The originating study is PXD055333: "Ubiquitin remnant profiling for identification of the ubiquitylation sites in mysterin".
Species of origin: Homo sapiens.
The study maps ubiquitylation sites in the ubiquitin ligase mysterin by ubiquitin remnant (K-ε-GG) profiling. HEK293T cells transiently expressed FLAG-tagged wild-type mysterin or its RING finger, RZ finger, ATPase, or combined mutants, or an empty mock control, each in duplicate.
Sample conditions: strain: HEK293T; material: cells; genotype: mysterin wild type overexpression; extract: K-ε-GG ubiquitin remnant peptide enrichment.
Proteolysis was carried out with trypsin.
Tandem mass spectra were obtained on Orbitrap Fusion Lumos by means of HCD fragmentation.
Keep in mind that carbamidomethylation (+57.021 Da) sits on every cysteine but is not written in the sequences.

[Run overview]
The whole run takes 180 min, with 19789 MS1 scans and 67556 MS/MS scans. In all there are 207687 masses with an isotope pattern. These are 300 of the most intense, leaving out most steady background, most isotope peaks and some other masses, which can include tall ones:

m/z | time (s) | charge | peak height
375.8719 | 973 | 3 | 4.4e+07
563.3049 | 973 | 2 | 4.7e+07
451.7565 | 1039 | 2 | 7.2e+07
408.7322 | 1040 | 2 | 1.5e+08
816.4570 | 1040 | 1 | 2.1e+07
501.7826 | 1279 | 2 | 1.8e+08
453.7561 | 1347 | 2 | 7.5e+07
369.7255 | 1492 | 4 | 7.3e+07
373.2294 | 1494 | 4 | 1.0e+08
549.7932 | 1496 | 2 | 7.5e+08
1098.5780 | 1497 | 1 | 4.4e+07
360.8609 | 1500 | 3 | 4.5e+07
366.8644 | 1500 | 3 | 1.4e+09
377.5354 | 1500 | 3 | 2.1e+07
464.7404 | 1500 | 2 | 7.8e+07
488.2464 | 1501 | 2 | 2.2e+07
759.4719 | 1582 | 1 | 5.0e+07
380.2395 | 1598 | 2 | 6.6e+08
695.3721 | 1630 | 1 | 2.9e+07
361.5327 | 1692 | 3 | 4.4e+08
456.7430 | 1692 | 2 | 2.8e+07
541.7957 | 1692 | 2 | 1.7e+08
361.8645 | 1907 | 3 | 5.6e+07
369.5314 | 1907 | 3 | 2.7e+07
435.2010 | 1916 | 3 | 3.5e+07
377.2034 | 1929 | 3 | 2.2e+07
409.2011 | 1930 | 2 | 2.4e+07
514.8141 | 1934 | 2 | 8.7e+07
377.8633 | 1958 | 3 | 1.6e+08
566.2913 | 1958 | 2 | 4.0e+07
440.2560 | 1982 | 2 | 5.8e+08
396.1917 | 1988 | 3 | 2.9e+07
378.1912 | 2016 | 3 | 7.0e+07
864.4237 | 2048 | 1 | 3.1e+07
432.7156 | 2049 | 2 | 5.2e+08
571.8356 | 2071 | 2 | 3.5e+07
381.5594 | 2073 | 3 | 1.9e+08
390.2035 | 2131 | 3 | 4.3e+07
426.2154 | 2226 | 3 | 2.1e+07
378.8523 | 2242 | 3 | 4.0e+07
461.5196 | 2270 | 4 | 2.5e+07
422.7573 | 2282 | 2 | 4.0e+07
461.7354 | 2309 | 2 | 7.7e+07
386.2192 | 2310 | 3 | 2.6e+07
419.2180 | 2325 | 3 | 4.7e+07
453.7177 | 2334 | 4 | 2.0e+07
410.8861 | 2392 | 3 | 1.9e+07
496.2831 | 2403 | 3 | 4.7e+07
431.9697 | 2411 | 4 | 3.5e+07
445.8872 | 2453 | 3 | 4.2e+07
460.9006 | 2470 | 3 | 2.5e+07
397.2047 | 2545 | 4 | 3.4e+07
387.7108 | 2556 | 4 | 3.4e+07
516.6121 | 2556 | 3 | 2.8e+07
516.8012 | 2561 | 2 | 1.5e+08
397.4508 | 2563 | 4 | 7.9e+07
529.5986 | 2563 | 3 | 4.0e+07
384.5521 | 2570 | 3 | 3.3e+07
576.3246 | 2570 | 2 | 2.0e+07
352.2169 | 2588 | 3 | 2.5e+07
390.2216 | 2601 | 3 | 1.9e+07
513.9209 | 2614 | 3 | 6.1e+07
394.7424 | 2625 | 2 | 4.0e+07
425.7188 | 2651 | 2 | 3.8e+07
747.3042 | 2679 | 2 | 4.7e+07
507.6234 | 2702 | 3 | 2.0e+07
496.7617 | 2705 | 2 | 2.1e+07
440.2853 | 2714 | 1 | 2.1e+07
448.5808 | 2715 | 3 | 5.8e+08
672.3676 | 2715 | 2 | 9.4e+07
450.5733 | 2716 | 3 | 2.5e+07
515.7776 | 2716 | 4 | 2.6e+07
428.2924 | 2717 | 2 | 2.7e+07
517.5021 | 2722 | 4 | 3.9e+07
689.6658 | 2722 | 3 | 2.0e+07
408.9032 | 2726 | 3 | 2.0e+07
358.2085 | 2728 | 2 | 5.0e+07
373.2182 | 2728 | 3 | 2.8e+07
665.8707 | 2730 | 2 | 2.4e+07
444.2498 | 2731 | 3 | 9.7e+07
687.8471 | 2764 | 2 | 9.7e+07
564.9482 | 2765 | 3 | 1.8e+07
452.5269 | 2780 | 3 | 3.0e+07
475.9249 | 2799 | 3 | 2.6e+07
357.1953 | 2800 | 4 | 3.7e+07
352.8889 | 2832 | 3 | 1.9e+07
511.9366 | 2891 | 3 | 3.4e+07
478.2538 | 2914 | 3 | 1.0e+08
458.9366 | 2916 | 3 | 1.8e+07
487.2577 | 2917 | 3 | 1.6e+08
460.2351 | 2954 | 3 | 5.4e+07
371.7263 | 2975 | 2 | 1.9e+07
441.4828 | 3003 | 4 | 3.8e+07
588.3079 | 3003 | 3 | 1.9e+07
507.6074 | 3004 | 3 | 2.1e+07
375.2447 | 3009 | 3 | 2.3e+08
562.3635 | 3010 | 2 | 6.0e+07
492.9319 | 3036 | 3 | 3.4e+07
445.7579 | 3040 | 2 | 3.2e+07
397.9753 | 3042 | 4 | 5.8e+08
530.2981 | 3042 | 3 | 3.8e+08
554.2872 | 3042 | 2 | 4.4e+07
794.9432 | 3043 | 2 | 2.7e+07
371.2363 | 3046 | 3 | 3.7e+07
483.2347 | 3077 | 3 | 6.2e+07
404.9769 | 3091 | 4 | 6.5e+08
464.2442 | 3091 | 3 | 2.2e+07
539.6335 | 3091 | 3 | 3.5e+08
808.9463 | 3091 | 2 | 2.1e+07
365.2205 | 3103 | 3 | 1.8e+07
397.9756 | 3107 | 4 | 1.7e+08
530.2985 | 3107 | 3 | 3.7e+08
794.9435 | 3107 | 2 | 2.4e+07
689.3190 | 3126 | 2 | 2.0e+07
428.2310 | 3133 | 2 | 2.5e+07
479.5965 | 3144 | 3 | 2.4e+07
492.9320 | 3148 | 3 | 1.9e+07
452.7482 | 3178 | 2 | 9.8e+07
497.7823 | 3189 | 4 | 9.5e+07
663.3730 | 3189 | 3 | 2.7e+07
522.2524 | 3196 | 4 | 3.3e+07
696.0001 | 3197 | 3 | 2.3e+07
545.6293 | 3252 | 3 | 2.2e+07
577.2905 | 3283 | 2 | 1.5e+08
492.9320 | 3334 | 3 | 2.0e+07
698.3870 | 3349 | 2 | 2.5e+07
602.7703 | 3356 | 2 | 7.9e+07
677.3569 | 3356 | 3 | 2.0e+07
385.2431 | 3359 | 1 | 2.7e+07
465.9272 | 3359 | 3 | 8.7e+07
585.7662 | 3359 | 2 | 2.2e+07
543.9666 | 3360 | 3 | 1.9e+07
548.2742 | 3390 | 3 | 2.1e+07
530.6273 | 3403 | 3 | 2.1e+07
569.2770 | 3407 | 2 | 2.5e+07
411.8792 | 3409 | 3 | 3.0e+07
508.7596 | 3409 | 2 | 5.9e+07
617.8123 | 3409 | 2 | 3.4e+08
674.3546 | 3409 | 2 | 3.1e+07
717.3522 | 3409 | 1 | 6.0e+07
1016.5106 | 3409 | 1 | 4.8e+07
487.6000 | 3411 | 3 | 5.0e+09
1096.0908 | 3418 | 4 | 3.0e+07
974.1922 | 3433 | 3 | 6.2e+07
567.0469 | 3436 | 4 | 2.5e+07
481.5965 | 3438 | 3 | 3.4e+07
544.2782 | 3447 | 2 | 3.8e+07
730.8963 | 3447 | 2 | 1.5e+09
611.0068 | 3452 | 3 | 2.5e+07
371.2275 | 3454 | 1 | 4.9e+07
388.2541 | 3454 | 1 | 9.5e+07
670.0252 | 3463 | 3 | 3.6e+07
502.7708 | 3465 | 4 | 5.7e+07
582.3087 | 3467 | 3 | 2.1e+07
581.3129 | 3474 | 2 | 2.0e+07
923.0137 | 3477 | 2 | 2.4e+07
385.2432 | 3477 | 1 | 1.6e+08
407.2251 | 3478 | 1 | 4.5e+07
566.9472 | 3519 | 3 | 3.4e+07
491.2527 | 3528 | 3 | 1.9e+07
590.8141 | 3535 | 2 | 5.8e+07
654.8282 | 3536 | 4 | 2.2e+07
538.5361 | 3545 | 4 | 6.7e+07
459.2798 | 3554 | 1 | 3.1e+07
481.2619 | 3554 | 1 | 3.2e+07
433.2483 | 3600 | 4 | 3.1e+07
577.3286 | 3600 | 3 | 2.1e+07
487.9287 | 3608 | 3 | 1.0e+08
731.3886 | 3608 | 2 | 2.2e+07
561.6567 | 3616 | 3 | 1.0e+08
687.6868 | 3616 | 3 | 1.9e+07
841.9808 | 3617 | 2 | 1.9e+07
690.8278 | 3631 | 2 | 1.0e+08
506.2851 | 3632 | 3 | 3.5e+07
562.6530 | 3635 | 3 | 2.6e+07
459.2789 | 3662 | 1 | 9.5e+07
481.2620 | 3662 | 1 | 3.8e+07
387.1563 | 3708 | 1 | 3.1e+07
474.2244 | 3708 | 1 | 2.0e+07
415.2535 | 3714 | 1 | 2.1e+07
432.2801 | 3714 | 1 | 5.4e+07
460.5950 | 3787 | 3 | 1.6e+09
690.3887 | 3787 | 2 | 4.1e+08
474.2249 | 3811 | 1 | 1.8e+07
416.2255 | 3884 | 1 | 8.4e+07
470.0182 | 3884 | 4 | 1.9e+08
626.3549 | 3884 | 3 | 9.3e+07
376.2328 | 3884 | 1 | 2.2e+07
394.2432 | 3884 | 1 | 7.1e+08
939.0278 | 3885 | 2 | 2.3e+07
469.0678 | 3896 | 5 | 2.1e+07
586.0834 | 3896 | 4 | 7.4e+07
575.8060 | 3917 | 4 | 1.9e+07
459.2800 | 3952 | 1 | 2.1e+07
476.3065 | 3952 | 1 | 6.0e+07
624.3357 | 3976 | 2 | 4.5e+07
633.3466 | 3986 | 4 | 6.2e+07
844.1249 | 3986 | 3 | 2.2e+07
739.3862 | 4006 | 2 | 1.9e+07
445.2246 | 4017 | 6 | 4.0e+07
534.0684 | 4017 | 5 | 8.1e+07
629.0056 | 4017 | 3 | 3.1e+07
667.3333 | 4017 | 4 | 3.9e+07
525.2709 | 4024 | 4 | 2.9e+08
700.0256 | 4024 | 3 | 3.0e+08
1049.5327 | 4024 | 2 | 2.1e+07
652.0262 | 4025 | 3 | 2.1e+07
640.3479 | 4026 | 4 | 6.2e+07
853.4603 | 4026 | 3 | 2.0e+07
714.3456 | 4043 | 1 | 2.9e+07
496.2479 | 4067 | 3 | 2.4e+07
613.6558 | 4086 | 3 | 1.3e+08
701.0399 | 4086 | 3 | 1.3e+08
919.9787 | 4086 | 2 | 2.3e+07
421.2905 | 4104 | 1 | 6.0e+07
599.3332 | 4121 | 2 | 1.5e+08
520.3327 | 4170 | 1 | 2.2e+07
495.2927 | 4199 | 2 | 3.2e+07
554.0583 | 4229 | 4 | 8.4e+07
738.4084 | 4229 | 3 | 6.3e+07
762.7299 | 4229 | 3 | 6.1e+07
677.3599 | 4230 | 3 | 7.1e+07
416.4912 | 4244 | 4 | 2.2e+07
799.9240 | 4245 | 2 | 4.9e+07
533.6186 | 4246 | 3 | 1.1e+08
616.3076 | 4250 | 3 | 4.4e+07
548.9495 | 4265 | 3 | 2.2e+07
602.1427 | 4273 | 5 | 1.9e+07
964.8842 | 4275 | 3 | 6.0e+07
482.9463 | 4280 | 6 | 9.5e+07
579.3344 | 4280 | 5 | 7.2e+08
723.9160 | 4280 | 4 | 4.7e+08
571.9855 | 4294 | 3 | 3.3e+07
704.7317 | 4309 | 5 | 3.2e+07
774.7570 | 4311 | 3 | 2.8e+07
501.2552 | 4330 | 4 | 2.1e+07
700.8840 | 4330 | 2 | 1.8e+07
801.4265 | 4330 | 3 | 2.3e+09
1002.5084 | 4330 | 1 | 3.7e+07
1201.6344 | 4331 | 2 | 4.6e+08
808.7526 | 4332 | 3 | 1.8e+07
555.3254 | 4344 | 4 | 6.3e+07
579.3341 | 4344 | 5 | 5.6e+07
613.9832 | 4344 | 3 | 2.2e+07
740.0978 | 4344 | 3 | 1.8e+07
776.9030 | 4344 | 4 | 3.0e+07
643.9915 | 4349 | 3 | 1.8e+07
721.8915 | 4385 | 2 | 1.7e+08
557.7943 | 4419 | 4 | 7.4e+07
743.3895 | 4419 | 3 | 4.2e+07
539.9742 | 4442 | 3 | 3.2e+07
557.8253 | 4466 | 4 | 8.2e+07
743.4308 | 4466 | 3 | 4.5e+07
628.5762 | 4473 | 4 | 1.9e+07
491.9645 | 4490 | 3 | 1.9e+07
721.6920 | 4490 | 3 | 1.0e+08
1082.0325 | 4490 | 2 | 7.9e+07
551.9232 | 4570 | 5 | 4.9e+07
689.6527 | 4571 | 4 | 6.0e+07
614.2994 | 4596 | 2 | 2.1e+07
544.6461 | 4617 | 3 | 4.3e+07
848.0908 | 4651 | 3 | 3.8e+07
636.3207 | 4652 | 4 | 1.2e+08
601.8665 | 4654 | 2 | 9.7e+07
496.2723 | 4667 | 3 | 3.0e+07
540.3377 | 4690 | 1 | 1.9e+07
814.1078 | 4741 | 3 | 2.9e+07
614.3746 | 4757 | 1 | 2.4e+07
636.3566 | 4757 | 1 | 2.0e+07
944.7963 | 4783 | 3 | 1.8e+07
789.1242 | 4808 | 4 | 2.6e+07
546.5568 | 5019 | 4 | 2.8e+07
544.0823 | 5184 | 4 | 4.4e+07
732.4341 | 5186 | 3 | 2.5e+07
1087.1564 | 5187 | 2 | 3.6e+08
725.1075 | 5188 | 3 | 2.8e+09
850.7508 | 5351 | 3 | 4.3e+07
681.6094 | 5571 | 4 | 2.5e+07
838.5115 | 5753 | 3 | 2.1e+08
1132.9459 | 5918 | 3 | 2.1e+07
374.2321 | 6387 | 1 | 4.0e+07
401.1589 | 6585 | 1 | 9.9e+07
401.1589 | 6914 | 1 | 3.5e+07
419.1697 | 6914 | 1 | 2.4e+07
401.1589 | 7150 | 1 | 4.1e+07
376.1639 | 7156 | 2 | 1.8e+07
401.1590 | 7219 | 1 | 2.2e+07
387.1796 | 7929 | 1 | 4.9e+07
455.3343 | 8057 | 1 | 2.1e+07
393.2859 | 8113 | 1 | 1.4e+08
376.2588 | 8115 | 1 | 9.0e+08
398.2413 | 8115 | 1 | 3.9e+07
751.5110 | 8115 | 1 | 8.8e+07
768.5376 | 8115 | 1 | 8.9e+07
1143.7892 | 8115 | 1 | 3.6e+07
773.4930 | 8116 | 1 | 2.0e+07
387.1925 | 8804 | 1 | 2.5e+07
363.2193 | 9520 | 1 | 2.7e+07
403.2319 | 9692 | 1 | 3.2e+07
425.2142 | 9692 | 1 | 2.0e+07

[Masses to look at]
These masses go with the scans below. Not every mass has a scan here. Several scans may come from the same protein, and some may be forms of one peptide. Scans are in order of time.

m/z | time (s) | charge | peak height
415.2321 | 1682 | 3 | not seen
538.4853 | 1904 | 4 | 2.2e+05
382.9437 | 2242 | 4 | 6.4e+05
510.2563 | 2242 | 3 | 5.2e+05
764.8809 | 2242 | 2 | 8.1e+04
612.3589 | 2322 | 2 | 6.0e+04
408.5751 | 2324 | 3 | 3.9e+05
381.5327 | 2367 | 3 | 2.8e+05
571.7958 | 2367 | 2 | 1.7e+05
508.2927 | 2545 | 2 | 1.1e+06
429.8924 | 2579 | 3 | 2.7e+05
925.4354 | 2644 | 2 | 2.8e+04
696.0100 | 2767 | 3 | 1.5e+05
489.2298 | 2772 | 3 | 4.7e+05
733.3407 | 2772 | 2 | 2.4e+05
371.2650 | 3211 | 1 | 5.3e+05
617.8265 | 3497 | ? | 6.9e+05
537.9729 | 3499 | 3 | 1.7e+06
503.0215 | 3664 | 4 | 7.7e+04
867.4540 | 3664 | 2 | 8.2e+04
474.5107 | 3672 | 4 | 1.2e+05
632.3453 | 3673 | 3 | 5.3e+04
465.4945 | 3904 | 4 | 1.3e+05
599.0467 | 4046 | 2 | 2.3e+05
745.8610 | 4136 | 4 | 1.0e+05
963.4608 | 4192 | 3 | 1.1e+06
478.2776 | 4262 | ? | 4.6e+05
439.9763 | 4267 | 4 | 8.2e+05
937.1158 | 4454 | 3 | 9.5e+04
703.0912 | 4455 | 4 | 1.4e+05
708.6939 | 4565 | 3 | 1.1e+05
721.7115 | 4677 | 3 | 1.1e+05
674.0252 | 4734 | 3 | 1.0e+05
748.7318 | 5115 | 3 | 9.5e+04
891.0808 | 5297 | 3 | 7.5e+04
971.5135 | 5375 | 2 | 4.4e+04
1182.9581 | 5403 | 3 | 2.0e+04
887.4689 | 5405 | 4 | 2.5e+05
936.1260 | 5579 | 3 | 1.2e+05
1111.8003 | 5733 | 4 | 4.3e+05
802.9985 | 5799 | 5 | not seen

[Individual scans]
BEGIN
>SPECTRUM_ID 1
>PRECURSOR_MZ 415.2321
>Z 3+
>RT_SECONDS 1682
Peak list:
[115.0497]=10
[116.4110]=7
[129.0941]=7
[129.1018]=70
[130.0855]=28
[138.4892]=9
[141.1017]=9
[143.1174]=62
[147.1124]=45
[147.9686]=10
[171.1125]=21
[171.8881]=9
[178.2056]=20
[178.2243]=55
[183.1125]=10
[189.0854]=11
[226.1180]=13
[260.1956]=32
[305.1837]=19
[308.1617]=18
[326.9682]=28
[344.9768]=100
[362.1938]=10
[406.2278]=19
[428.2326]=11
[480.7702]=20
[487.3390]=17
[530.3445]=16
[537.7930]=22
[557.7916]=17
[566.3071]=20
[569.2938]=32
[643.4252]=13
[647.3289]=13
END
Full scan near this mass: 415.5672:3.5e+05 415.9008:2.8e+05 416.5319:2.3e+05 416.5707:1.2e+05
Best candidate: unassigned

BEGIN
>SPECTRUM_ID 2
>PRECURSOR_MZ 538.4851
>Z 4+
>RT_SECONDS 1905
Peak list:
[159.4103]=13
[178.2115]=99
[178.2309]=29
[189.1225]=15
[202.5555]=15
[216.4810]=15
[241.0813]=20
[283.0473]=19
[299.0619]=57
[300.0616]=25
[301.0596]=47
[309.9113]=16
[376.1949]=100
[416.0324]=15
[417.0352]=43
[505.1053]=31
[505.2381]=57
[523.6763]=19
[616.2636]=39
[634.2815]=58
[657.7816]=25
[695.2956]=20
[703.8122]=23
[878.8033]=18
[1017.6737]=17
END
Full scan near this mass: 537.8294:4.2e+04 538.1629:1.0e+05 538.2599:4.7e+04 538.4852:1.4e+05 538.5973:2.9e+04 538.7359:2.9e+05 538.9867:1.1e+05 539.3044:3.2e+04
Best candidate: EK(gg)EGSRGEEDTGQEEGGSR (prob. 0.90)
Protein: E3 ubiquitin-protein ligase HUWE1 (HUWE1, Q7Z6Z7)
Assigned peaks: 376.1949 [y4+], 505.2381 [y5+], 634.2815 [y6+], 616.2636 [b10++], 695.2956 [b12++], 657.7816 [b11-H2O++]

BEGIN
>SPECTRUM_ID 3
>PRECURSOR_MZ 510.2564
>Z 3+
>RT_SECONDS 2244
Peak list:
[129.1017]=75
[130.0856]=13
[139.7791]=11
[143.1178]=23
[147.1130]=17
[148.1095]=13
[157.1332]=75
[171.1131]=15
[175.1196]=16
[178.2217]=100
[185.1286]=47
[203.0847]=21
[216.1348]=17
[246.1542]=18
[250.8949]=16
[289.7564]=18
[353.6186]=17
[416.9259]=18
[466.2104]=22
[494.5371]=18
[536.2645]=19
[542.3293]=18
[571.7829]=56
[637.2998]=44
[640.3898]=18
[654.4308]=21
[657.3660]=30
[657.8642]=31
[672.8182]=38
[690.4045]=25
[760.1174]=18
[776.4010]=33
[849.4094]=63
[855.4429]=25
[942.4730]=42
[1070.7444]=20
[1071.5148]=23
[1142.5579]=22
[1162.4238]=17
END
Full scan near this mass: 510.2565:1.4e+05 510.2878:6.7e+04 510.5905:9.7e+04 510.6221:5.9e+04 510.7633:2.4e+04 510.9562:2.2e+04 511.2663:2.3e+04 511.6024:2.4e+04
Best candidate: ALAMAESTEK(gg)HAR (prob. 0.99)
Protein: E3 ubiquitin-protein ligase HUWE1 (HUWE1, Q7Z6Z7)
Assigned peaks: 175.1196 [y1+], 246.1542 [y2+], 855.4429 [y6+], 942.4730 [y7+], 1071.5148 [y8+], 536.2645 [y8++], 1142.5579 [y9+], 571.7829 [y9++], 637.2998 [y10++], 672.8182 [y11++], 185.1286 [b2+], 157.1332 [a2+]

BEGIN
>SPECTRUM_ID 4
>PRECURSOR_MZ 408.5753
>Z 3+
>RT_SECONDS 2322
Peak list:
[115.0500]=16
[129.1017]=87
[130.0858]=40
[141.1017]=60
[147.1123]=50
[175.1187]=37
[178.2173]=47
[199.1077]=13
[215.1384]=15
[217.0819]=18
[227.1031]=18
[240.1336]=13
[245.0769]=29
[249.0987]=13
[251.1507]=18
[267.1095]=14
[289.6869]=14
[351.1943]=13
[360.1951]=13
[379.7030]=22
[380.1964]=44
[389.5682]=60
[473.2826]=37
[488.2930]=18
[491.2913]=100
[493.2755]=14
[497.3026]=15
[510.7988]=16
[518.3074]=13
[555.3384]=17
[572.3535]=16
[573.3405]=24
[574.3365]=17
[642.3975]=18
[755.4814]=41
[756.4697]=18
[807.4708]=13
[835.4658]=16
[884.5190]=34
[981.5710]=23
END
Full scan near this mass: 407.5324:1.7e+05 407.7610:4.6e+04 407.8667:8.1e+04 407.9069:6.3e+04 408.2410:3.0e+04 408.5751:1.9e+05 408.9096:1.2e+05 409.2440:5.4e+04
Best candidate: K(gg)PELERPIK (prob. 0.99)
Protein: Large neutral amino acids transporter small subunit 1 (SLC7A5, Q01650)
Assigned peaks: 147.1123 [y1+], 642.3975 [y5+], 755.4814 [y6+], 884.5190 [y7+], 981.5710 [y8+], 491.2913 [y8++], 129.1017 [y1-H2O+], 130.0858 [y1-NH3+]

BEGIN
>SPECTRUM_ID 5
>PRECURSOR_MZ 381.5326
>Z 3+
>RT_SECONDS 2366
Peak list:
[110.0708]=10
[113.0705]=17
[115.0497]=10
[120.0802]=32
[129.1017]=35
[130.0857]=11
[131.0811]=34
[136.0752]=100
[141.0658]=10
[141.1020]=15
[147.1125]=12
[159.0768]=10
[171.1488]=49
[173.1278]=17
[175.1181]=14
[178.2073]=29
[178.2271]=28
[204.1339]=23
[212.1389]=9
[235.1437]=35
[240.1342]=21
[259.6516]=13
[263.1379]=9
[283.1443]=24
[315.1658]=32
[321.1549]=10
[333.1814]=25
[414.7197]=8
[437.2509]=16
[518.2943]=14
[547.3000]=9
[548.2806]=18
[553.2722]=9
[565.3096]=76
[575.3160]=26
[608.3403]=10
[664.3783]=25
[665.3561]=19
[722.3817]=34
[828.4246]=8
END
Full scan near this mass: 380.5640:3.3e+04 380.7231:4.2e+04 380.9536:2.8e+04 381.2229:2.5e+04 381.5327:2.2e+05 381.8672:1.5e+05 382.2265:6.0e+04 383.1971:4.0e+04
Best candidate: GTVYFK(gg)EGK (prob. 0.99)
Protein: Peptidyl-prolyl cis-trans isomerase FKBP4 (FKBP4, Q02790)
Assigned peaks: 147.1125 [y1+], 204.1339 [y2+], 333.1814 [y3+], 575.3160 [y4+], 722.3817 [y5+], 159.0768 [b2+], 129.1017 [y1-H2O+], 130.0857 [y1-NH3+], 315.1658 [y3-H2O+], 141.0658 [b2-H2O+], 240.1342 [b3-H2O+], 131.0811 [a2+], 235.1437 [internal-VY-CO], 263.1379 [internal-VY], 120.0802 [imm(F)], 136.0752 [imm(Y)]

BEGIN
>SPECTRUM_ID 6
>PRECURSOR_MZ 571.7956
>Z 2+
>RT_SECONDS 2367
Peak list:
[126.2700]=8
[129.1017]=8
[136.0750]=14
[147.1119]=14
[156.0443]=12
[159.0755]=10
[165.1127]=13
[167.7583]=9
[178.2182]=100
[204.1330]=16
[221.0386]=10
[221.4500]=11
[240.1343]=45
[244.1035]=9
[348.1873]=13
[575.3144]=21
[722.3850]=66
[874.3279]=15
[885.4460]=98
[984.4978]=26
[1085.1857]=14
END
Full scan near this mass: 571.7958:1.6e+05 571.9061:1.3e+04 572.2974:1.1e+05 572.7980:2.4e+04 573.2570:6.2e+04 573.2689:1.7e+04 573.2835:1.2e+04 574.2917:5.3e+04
Same neutral mass as scan 5, at another charge and at about the same time. The peaks in common include that scan's b2+, y1+, y2+, y4+ and y5+.
Best candidate: GTVYFK(gg)EGK (prob. 0.99)
Protein: Peptidyl-prolyl cis-trans isomerase FKBP4 (FKBP4, Q02790)
Assigned peaks: 147.1119 [y1+], 204.1330 [y2+], 575.3144 [y4+], 722.3850 [y5+], 885.4460 [y6+], 984.4978 [y7+], 159.0755 [b2+], 129.1017 [y1-H2O+], 240.1343 [b3-H2O+], 136.0750 [imm(Y)]

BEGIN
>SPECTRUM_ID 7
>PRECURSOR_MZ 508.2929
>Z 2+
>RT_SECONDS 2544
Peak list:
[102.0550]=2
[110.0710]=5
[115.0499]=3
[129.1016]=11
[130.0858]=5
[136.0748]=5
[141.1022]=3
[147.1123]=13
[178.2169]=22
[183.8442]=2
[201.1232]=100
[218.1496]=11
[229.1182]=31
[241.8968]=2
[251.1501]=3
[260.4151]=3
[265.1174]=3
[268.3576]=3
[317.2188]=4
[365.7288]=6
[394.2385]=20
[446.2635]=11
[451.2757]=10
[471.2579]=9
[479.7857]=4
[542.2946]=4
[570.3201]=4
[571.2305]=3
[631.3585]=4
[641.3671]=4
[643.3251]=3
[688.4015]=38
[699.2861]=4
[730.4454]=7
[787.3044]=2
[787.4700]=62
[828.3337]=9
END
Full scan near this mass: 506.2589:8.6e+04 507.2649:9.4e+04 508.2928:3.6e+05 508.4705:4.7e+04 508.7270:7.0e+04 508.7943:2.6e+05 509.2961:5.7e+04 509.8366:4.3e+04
Best candidate: DIVK(gg)EVAK (prob. 0.99)
Protein: Proteasome subunit alpha type-3 (PSMA3, P25788)
Assigned peaks: 147.1123 [y1+], 218.1496 [y2+], 317.2188 [y3+], 446.2635 [y4+], 688.4015 [y5+], 787.4700 [y6+], 394.2385 [y6++], 229.1182 [b2+], 570.3201 [b4+], 129.1016 [y1-H2O+], 130.0858 [y1-NH3+], 201.1232 [a2+], 471.2579 [internal-VK(gg)E], 542.2946 [internal-K(gg)EVA], 102.0550 [imm(E)]

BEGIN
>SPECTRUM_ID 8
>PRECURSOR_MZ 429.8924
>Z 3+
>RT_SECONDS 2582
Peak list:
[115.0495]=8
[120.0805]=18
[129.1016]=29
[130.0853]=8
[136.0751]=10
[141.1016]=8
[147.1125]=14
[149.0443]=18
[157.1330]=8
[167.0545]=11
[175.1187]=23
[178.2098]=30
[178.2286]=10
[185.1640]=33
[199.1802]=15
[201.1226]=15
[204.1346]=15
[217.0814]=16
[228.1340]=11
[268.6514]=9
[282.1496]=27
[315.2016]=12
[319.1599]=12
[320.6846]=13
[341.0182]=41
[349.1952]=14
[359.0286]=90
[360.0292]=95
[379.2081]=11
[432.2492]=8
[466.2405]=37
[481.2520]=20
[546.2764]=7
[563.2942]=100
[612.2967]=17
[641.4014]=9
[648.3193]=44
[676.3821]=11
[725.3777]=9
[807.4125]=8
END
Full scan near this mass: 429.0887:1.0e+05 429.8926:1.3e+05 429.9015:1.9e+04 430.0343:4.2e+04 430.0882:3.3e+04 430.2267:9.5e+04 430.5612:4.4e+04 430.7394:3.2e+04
Best candidate: TK(gg)HMLPSGFR (prob. 0.99)
Protein: Large ribosomal subunit protein eL32 (RPL32, P62910)
Assigned peaks: 175.1187 [y1+], 379.2081 [y3+], 466.2405 [y4+], 563.2942 [y5+], 282.1496 [y5++], 676.3821 [y6+], 807.4125 [y7+], 481.2520 [b3+], 612.2967 [b4+], 725.3777 [b5+], 120.0805 [imm(F)]

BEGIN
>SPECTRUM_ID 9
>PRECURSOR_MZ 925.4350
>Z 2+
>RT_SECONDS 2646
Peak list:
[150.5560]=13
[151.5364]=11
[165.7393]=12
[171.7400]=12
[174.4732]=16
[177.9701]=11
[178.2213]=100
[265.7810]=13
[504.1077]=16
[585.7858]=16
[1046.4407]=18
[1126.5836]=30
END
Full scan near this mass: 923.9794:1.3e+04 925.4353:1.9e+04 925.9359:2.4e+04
Best candidate: SYCAEIAHNVSSK(gg)NR (prob. 0.60); alternatively other (prob. 0.40)
Protein: Large ribosomal subunit protein eL32 (RPL32, P62910), if the peptide is right
Assigned peaks: 1126.5836 [y9+], 1046.4407 [b9+]

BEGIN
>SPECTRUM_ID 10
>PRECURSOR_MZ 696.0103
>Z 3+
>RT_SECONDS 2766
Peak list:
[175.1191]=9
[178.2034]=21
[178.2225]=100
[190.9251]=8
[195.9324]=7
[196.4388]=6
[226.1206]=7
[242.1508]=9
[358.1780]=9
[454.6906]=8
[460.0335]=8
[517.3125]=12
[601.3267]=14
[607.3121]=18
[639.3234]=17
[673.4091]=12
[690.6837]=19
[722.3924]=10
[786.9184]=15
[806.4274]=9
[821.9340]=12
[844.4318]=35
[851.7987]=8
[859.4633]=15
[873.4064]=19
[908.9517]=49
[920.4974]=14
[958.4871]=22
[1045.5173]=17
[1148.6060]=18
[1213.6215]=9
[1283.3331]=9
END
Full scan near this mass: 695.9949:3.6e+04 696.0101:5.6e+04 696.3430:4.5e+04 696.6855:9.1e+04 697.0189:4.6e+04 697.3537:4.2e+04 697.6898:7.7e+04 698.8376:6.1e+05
Best candidate: AAK(gg)SADGSAPAGEGEGVTLQR (prob. 0.90)
Protein: Large neutral amino acids transporter small subunit 1 (SLC7A5, Q01650)
Assigned peaks: 175.1191 [y1+], 517.3125 [y4+], 673.4091 [y6+], 859.4633 [y8+], 1045.5173 [y10+], 1213.6215 [y12+], 607.3121 [y12++], 358.1780 [b7++], 873.4064 [b9+], 226.1206 [internal-PAG]

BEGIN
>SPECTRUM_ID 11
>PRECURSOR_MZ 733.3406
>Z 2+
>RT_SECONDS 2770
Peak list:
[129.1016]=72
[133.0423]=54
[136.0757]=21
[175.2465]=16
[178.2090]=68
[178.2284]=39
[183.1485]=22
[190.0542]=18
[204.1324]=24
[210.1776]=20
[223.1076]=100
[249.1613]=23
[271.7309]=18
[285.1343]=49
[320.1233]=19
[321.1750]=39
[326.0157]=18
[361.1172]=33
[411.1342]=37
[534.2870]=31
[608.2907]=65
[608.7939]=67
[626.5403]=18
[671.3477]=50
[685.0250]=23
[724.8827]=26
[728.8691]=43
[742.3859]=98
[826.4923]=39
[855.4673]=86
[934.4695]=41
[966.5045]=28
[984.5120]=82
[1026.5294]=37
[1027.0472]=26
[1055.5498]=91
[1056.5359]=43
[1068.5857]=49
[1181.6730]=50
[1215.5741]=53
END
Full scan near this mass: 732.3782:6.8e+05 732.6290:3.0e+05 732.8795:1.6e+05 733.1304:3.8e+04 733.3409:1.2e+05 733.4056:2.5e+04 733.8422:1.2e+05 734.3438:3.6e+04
Best candidate: SYCAEIAHNVSSK (prob. 0.99)
Protein: Large ribosomal subunit protein eL32 (RPL32, P62910)
Assigned peaks: 321.1750 [y3+], 534.2870 [y5+], 671.3477 [y6+], 742.3859 [y7+], 855.4673 [y8+], 984.5120 [y9+], 1055.5498 [y10+], 1215.5741 [y11+], 608.2907 [y11++], 411.1342 [b3+], 129.1016 [y1-H2O+], 966.5045 [y9-H2O+], 223.1076 [a2+], 361.1172 [internal-CAE], 133.0423 [imm(C(cam))], 136.0757 [imm(Y)], 608.7939 [y11++ isotope]

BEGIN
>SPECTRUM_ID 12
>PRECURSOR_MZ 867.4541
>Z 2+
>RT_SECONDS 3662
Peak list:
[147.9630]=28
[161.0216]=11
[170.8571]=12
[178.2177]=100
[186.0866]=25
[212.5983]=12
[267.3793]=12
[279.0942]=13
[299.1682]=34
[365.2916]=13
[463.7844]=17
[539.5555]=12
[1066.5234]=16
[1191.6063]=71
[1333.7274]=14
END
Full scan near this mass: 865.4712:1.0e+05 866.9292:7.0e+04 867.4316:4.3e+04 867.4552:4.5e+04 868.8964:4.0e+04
Best candidate: GQILMPNIGYGSNK(gg)K (prob. 0.55); alternatively other (prob. 0.45)
Protein: Large ribosomal subunit protein eL32 (RPL32, P62910), if the peptide is right
Assigned peaks: 1191.6063 [y10+], 186.0866 [b2+], 299.1682 [b3+]

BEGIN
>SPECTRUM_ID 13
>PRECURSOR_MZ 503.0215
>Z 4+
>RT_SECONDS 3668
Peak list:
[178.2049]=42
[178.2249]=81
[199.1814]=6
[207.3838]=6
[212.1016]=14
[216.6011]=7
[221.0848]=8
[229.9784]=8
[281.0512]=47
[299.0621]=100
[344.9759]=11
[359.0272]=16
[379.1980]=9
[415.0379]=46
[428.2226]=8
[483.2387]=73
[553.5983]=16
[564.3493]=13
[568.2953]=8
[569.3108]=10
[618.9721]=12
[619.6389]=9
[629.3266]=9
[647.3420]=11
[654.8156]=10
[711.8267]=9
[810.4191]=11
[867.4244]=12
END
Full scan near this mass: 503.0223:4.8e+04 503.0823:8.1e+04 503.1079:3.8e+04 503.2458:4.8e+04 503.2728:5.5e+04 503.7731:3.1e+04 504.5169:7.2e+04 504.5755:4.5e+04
Best candidate: FKGQILMPNIGYGSNK(gg)K (prob. 0.45); alternatively FKGQILMPNIGYGSNKK(gg) (prob. 0.15); alternatively other (prob. 0.40)
The fragments leave the site open.
Protein: Large ribosomal subunit protein eL32 (RPL32, P62910), if the peptide is right
Assigned peaks for the leading candidate: 647.3420 [y5+], 810.4191 [y6+], 867.4244 [y7+], 629.3266 [y5-H2O+]

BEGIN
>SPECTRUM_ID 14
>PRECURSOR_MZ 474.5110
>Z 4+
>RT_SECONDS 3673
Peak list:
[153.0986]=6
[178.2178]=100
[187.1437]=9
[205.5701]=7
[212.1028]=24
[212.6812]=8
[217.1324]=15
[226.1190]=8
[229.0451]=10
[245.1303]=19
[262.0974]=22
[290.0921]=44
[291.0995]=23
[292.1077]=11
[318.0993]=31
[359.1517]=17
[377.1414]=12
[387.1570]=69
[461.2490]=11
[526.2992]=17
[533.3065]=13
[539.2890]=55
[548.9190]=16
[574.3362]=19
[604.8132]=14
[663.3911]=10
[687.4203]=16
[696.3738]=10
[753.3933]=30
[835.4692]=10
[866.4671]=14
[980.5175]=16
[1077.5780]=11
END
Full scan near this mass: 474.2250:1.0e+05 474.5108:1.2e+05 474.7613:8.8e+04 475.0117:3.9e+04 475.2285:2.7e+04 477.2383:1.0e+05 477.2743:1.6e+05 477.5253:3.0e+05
Best candidate: FKGQILMPNIGYGSNKK (prob. 0.99)
Protein: Large ribosomal subunit protein eL32 (RPL32, P62910)
Assigned peaks: 533.3065 [y5+], 696.3738 [y6+], 753.3933 [y7+], 866.4671 [y8+], 980.5175 [y9+], 1077.5780 [y10+], 539.2890 [y10++], 604.8132 [y11++], 461.2490 [b4+], 574.3362 [b5+], 687.4203 [b6+]

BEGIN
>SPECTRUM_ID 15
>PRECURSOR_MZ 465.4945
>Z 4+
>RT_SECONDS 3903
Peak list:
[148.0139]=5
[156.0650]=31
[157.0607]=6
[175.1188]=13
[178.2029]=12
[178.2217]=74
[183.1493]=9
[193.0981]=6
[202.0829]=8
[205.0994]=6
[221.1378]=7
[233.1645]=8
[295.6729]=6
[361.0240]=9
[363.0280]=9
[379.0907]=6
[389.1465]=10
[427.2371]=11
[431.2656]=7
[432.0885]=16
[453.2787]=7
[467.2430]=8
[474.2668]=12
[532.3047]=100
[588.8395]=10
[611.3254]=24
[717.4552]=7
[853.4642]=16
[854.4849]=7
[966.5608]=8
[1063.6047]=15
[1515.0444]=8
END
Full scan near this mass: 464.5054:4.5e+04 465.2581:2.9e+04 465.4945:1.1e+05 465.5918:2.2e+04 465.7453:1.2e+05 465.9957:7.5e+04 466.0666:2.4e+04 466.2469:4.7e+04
Best candidate: SNFGYNIPLK(gg)HLADR (prob. 0.99)
Protein: Proteasome subunit alpha type-3 (PSMA3, P25788)
Assigned peaks: 175.1188 [y1+], 474.2668 [y4+], 611.3254 [y5+], 853.4642 [y6+], 427.2371 [y6++], 966.5608 [y7+], 1063.6047 [y8+], 532.3047 [y8++], 588.8395 [y9++], 202.0829 [b2+], 389.1465 [b4-NH3+], 205.0994 [internal-FG], 453.2787 [internal-PLK(gg)]

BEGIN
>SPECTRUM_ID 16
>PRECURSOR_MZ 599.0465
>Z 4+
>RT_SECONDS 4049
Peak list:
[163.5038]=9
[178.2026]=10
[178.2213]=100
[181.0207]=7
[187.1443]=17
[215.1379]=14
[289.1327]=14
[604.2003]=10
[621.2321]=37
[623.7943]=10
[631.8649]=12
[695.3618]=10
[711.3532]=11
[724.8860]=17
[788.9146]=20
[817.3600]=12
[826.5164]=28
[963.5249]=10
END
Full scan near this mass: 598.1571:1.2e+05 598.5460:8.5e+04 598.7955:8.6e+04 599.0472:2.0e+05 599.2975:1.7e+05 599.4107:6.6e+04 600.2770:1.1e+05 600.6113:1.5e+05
Best candidate: NPMDYPVEDAFCKPQLVK(gg)K (prob. 0.55); alternatively other (prob. 0.45)
Protein: Retinoic acid-induced protein 3 (GPRC5A, Q8NFJ5), if the peptide is right
Assigned peaks: 826.5164 [y6+], 788.9146 [y12++], 621.2321 [b5+], 817.3600 [b7+], 604.2003 [b5-NH3+]

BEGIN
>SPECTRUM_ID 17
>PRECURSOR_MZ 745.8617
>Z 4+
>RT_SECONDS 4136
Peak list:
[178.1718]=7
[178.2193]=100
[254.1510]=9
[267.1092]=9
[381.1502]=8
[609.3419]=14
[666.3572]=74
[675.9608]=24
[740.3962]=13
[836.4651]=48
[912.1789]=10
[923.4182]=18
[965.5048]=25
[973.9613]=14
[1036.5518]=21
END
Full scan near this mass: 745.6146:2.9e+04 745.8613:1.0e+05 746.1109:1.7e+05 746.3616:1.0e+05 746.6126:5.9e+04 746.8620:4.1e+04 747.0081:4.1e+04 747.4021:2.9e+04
Best candidate: EHNFTRPNEK(gg)GEYEVAEGIGSTVFR (prob. 0.90)
Protein: BTB/POZ domain-containing protein 10 (BTBD10, Q9BSF8)
Assigned peaks: 609.3419 [y5+], 666.3572 [y6+], 836.4651 [y8+], 965.5048 [y9+], 1036.5518 [y10+], 267.1092 [b2+], 381.1502 [b3+], 923.4182 [b14++]

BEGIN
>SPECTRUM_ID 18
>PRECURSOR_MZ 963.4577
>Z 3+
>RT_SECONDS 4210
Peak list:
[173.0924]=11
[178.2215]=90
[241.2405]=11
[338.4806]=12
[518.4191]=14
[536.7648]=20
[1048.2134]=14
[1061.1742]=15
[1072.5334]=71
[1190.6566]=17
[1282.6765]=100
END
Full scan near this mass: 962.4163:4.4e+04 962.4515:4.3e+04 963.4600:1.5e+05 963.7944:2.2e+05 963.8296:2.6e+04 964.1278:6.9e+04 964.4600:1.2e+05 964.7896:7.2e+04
Best candidate: TAEEMK(gg)ATESGAQSAPLPMEGVDISPK (prob. 0.60); alternatively other (prob. 0.40)
Protein: Peptidyl-prolyl cis-trans isomerase FKBP4 (FKBP4, Q02790), if the peptide is right
Assigned peaks: 1072.5334 [y10+], 536.7648 [y10++], 1282.6765 [y12+], 173.0924 [b2+]

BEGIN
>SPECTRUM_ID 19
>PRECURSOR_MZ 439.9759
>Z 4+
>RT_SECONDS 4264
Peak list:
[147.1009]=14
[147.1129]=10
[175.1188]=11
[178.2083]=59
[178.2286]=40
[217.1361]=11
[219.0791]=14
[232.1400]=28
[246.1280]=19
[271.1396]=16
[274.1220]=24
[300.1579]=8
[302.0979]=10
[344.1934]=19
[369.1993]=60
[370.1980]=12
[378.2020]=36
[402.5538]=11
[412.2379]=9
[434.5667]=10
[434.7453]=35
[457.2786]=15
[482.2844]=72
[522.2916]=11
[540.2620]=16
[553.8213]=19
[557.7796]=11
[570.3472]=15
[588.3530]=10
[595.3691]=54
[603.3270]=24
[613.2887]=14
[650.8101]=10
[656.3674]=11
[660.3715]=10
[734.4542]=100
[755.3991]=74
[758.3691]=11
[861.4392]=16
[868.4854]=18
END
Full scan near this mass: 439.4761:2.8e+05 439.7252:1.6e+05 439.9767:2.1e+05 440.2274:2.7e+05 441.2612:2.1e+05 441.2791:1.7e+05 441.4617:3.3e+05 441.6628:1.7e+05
Best candidate: TK(gg)LGEDMLCLLHGR (prob. 0.99)
Protein: Inositol 1,4,5-trisphosphate receptor-interacting protein (ITPRIP, Q8IWB1)
Assigned peaks: 175.1188 [y1+], 232.1400 [y2+], 369.1993 [y3+], 482.2844 [y4+], 595.3691 [y5+], 755.3991 [y6+], 378.2020 [y6++], 868.4854 [y7+], 434.7453 [y7++], 557.7796 [y9++], 650.8101 [y11++], 344.1934 [b2+], 457.2786 [b3+], 758.3691 [b6+], 613.2887 [y10-H2O++], 246.1280 [internal-LC-CO], 274.1220 [internal-LC], 300.1579 [internal-LGE], 302.0979 [internal-GED]

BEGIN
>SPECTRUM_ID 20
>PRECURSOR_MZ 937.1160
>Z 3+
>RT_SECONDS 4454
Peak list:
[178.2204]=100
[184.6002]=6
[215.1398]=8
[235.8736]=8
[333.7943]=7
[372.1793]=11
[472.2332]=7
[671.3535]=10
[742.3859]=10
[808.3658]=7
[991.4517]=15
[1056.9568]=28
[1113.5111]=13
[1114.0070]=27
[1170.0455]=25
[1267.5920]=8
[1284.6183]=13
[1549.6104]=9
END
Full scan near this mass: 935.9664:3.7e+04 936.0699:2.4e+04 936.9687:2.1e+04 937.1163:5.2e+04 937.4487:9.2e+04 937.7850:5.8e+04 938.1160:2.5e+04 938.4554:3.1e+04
Best candidate: ELEVLLMCNK(gg)SYCAEIAHNVSSK (prob. 0.90)
Protein: Large ribosomal subunit protein eL32 (RPL32, P62910)
Assigned peaks: 671.3535 [y6+], 742.3859 [y7+], 991.4517 [y16++], 1056.9568 [y17++], 1113.5111 [y18++], 1170.0455 [y19++], 372.1793 [b3+], 215.1398 [a2+], 1114.0070 [y18++ isotope]

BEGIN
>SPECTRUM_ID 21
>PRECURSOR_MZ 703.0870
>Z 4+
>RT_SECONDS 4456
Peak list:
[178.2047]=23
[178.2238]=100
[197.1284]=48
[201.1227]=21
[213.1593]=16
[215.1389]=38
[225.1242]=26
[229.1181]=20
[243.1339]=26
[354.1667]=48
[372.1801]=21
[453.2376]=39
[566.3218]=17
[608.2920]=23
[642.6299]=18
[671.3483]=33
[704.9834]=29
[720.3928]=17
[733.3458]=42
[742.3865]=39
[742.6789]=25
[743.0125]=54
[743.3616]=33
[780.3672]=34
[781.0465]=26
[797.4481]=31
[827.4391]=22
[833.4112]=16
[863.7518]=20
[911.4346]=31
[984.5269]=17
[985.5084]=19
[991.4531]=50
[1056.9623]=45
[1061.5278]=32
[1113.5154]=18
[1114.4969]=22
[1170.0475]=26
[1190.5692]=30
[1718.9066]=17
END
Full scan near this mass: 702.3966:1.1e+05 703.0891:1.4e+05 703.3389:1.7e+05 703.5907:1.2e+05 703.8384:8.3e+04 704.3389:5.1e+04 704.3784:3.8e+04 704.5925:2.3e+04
The same neutral mass as scan 20, at another charge and at about the same time. The peaks in common include scan 20's b3+, y6+, y7+, y16++, y17++, y18++ and y19++.
Best candidate: ELEVLLMCNK(gg)SYCAEIAHNVSSK (prob. 0.99)
Protein: Large ribosomal subunit protein eL32 (RPL32, P62910)
Assigned peaks: 671.3483 [y6+], 742.3865 [y7+], 984.5269 [y9+], 608.2920 [y11++], 733.3458 [y13++], 911.4346 [y15++], 991.4531 [y16++], 1056.9623 [y17++], 704.9834 [y17+++], 1113.5154 [y18++], 742.6789 [y18+++], 1170.0475 [y19++], 780.3672 [y19+++], 243.1339 [b2+], 372.1801 [b3+], 225.1242 [b2-H2O+], 354.1667 [b3-H2O+], 453.2376 [b4-H2O+], 566.3218 [b5-H2O+], 215.1389 [a2+], 201.1227 [internal-EV-CO], 213.1593 [internal-VL], 229.1181 [internal-EV], 743.0125 [y18+++ isotope]

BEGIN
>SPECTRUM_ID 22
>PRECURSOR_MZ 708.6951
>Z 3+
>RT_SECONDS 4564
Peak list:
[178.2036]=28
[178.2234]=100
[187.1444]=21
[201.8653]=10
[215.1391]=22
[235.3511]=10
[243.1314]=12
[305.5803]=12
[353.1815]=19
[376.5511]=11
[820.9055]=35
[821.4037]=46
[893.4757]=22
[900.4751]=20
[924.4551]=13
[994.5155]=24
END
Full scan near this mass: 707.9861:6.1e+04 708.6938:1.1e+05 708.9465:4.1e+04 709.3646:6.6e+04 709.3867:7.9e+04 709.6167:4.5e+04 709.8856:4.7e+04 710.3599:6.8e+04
Best candidate: ELQLPSMSMLTSK(gg)TSTQK (prob. 0.55); alternatively ELQLPSMSMLTSKTSTQK(gg) (prob. 0.05); alternatively other (prob. 0.40)
The fragments leave the site open.
Protein: E3 ubiquitin-protein ligase HUWE1 (HUWE1, Q7Z6Z7), if the peptide is right
Assigned peaks for the leading candidate: 893.4757 [y7+], 994.5155 [y8+], 820.9055 [y14++], 243.1314 [b2+], 353.1815 [b3-H2O+], 215.1391 [a2+], 821.4037 [y14++ isotope]

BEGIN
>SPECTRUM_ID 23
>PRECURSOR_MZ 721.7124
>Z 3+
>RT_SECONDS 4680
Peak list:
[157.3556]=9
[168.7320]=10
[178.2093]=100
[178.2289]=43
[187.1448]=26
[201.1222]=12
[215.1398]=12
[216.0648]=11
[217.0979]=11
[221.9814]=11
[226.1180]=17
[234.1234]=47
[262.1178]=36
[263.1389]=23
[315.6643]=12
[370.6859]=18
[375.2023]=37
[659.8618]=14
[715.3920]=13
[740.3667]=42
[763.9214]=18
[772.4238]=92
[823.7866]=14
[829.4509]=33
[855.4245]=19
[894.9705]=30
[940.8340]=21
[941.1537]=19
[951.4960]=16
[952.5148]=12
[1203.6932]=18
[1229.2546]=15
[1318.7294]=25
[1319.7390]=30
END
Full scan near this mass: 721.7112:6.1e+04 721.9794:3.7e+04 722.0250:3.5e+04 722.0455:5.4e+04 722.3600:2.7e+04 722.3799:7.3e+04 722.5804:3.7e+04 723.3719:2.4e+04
Best candidate: no peptide assigned

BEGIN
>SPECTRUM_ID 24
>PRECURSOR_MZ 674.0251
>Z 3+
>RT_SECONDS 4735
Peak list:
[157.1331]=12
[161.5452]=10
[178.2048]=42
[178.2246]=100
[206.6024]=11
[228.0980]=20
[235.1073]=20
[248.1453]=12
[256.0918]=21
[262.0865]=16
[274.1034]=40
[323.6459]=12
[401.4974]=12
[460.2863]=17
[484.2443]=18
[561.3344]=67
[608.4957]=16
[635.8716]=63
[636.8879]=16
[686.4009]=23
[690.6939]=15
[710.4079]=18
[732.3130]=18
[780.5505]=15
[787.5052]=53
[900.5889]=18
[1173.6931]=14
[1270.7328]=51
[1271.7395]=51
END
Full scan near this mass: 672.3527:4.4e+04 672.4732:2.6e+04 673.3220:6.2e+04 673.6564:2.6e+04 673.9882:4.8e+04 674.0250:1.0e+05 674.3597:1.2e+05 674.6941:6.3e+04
Best candidate: DGTIDFTPGSELLITK(gg)AK (prob. 0.90)
Protein: Unconventional myosin-Ic (MYO1C, O00159)
Assigned peaks: 460.2863 [y3+], 561.3344 [y4+], 787.5052 [y6+], 900.5889 [y7+], 1173.6931 [y10+], 1270.7328 [y11+], 635.8716 [y11++], 686.4009 [y12++], 274.1034 [b3+], 256.0918 [b3-H2O+], 732.3130 [b7-H2O+], 1271.7395 [y11+ isotope]

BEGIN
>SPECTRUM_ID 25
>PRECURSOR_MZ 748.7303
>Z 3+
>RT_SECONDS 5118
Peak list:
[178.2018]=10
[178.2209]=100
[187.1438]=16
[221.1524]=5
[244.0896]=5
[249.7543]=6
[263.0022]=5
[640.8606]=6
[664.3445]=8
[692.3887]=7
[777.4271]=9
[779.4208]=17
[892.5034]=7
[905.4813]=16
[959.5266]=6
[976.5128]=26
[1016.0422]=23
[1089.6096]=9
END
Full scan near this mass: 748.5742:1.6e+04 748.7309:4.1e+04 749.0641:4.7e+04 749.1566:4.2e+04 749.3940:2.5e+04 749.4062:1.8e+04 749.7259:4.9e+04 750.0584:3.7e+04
Best candidate: QDINSLNK(gg)QIAQLQDFVR (prob. 0.90)
Protein: Syntaxin-5 (STX5, Q13190)
Assigned peaks: 664.3445 [y5+], 777.4271 [y6+], 905.4813 [y7+], 976.5128 [y8+], 1089.6096 [y9+], 244.0896 [b2+]

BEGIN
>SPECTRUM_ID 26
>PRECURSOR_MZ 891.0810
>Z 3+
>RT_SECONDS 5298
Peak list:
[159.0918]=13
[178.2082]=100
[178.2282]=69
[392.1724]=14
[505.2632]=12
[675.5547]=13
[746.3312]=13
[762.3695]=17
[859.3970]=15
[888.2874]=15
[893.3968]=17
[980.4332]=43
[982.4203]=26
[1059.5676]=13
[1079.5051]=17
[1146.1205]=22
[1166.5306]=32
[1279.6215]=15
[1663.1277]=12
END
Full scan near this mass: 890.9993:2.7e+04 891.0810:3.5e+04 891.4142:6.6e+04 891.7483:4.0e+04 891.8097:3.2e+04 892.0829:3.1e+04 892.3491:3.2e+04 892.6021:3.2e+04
Best candidate: MESK(gg)SSNQLSWLSVSMDAALGCR (prob. 0.90)
Protein: E3 ubiquitin-protein ligase HUWE1 (HUWE1, Q7Z6Z7)
Assigned peaks: 392.1724 [y3+], 505.2632 [y4+], 762.3695 [y7+], 893.3968 [y8+], 980.4332 [y9+], 1079.5051 [y10+], 1166.5306 [y11+], 1279.6215 [y12+], 746.3312 [b6-H2O+], 159.0918 [imm(W)]

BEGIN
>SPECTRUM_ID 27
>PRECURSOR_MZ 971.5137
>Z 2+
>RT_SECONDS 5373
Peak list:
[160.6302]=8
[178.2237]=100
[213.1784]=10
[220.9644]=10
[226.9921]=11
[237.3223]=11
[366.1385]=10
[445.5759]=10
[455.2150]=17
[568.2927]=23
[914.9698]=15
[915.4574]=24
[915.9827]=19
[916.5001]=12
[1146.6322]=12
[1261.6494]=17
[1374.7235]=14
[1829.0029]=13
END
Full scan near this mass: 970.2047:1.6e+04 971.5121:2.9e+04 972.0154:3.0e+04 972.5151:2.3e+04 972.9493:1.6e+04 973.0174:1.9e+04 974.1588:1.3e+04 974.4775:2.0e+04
Best candidate: IPDEIIDMVK(gg)EEVVAK (prob. 0.85); alternatively other (prob. 0.15)
Protein: U6 snRNA-associated Sm-like protein LSm4 (LSM4, Q9Y4Z0)
Assigned peaks: 916.5001 [y7+], 1146.6322 [y9+], 1261.6494 [y10+], 1374.7235 [y11+], 914.9698 [y15++], 455.2150 [b4+], 568.2927 [b5+]

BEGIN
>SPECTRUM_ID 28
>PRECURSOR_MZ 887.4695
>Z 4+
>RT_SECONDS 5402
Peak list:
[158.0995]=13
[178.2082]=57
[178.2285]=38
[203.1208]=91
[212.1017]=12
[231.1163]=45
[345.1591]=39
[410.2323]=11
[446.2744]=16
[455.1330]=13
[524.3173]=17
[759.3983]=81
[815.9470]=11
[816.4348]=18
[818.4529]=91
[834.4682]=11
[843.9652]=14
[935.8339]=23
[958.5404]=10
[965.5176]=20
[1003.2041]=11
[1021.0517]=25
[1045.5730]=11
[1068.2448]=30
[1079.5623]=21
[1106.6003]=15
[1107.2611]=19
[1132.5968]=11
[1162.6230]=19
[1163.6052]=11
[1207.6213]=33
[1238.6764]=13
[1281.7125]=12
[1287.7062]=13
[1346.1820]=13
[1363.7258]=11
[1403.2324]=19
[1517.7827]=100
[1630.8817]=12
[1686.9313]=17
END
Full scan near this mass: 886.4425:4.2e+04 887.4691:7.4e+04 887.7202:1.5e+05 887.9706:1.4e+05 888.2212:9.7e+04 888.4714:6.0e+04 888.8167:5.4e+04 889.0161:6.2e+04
Best candidate: MVNPTTVLESPHSLPAK(gg)LPGGVQNFPQFSALR (prob. 0.90)
Protein: E3 ubiquitin-protein ligase HUWE1 (HUWE1, Q7Z6Z7)
Assigned peaks: 446.2744 [y4+], 818.4529 [y7+], 965.5176 [y8+], 1079.5623 [y9+], 1207.6213 [y10+], 1363.7258 [y12+], 1517.7827 [y14+], 759.3983 [y14++], 1630.8817 [y15+], 815.9470 [y15++], 1021.0517 [y18++], 1068.2448 [y29+++], 231.1163 [b2+], 345.1591 [b3+], 203.1208 [a2+], 212.1017 [internal-NP], 524.3173 [internal-LPAK(gg)]

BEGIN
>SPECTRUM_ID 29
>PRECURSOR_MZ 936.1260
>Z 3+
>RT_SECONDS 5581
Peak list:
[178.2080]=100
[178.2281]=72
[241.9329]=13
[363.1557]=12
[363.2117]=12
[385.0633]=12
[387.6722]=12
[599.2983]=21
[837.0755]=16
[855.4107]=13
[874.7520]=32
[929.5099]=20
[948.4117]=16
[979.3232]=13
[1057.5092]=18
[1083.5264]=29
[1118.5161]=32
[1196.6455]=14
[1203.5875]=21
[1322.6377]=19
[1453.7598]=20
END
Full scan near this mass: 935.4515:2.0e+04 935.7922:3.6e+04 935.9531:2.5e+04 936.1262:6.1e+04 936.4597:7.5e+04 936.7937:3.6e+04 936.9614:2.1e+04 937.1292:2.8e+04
Best candidate: no peptide assigned

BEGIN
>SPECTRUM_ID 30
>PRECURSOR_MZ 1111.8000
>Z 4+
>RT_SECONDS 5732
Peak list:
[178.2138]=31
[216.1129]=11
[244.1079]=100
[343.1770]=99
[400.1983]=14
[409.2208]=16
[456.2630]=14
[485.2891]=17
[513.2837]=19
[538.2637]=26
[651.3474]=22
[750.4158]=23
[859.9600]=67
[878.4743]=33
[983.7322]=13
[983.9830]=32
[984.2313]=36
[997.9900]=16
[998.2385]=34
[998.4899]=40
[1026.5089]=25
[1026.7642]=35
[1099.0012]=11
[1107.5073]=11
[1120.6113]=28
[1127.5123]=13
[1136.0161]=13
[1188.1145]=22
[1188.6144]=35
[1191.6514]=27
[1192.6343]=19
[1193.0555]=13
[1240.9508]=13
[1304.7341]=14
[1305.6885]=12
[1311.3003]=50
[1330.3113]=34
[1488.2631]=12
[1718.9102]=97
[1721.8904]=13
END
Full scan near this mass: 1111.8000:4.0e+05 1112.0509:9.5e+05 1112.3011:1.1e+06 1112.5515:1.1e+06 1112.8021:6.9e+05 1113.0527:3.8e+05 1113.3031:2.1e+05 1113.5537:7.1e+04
Best candidate: not identified

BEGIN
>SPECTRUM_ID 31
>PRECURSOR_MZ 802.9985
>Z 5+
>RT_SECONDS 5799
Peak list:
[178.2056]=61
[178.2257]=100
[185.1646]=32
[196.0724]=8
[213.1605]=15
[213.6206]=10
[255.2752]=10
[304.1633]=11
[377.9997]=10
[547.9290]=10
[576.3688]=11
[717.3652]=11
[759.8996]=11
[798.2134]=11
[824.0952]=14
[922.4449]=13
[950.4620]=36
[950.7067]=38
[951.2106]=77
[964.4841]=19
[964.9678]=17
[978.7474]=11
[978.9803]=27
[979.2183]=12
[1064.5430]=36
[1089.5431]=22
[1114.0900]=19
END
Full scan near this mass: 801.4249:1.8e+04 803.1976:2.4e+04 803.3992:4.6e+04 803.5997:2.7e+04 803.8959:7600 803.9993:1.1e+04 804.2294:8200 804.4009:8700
Best candidate: VLDAESMHDCVSVVK(gg)VSIVNHLEFLRDEELEER (prob. 0.60); alternatively other (prob. 0.40)
Protein: E3 ubiquitin-protein ligase HUWE1 (HUWE1, Q7Z6Z7), if the peptide is right
Assigned peaks: 304.1633 [y2+], 964.4841 [y15++], 1064.5430 [y17++], 213.1605 [b2+], 185.1646 [a2+]

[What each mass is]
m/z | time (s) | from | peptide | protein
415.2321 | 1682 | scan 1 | no label | -
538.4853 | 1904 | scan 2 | EK(gg)EGSRGEEDTGQEEGGSR | HUWE1
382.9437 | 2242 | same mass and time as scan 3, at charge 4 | ALAMAESTEK(gg)HAR | HUWE1
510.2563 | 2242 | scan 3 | ALAMAESTEK(gg)HAR | HUWE1
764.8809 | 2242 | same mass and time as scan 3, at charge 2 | ALAMAESTEK(gg)HAR | HUWE1
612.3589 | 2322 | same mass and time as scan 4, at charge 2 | K(gg)PELERPIK | SLC7A5
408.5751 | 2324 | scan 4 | K(gg)PELERPIK | SLC7A5
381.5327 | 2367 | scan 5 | GTVYFK(gg)EGK | FKBP4
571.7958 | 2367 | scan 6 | GTVYFK(gg)EGK | FKBP4
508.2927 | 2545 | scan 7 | DIVK(gg)EVAK | PSMA3
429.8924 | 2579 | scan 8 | TK(gg)HMLPSGFR | RPL32
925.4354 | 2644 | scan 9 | SYCAEIAHNVSSK(gg)NR (uncertain) | RPL32, if the peptide is right
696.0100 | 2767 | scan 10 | AAK(gg)SADGSAPAGEGEGVTLQR | SLC7A5
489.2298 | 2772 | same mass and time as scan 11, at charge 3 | SYCAEIAHNVSSK | RPL32
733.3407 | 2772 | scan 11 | SYCAEIAHNVSSK | RPL32
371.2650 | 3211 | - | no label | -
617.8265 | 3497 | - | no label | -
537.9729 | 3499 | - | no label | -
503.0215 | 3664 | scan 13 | FKGQILMPNIGYGSNK(gg)K (only a guess) | RPL32, if the peptide is right
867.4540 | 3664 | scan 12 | GQILMPNIGYGSNK(gg)K (uncertain) | RPL32, if the peptide is right
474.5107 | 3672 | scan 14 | FKGQILMPNIGYGSNKK | RPL32
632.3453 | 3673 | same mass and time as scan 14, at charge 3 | FKGQILMPNIGYGSNKK | RPL32
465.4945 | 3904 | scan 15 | SNFGYNIPLK(gg)HLADR | PSMA3
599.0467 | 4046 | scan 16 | NPMDYPVEDAFCKPQLVK(gg)K (uncertain) | GPRC5A, if the peptide is right
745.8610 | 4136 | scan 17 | EHNFTRPNEK(gg)GEYEVAEGIGSTVFR | BTBD10
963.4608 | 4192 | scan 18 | TAEEMK(gg)ATESGAQSAPLPMEGVDISPK (uncertain) | FKBP4, if the peptide is right
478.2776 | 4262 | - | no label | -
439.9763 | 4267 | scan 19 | TK(gg)LGEDMLCLLHGR | ITPRIP
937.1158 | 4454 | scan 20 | ELEVLLMCNK(gg)SYCAEIAHNVSSK | RPL32
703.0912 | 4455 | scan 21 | ELEVLLMCNK(gg)SYCAEIAHNVSSK | RPL32
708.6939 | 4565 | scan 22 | ELQLPSMSMLTSK(gg)TSTQK (uncertain) | HUWE1, if the peptide is right
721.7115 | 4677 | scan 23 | no label | -
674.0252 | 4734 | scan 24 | DGTIDFTPGSELLITK(gg)AK | MYO1C
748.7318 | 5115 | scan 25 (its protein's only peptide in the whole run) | QDINSLNK(gg)QIAQLQDFVR | STX5 (rests on one peptide)
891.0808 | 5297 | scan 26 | MESK(gg)SSNQLSWLSVSMDAALGCR | HUWE1
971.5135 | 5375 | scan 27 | IPDEIIDMVK(gg)EEVVAK | LSM4
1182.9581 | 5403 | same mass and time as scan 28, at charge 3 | MVNPTTVLESPHSLPAK(gg)LPGGVQNFPQFSALR | HUWE1
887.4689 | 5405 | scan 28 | MVNPTTVLESPHSLPAK(gg)LPGGVQNFPQFSALR | HUWE1
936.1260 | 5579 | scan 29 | no label | -
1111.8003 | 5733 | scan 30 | no label | -
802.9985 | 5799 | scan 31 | VLDAESMHDCVSVVK(gg)VSIVNHLEFLRDEELEER (uncertain) | HUWE1, if the peptide is right

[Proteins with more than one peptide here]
- Scans 2, 3, 26 and 28: 4 peptides of E3 ubiquitin-protein ligase HUWE1 (HUWE1, Q7Z6Z7). These scans cover residues 1209-1240, 1294-1312, 2163-2175 and 3275-3297 of its 4374 residues. Scans 22 and 31 may belong here too.
- Scans 4 and 10: 2 peptides of Large neutral amino acids transporter small subunit 1 (SLC7A5, Q01650). These scans cover residues 28-48 and 422-430 of its 507 residues.
- Scans 7 and 15: 2 peptides of Proteasome subunit alpha type-3 (PSMA3, P25788). These scans cover residues 101-115 and 189-196 of its 255 residues.
- Scans 8, 11, 14, 20 and 21: 4 peptides of Large ribosomal subunit protein eL32 (RPL32, P62910). These scans cover residues 49-75 and 84-106 of its 135 residues. Scans 9, 12 and 13 may belong here too.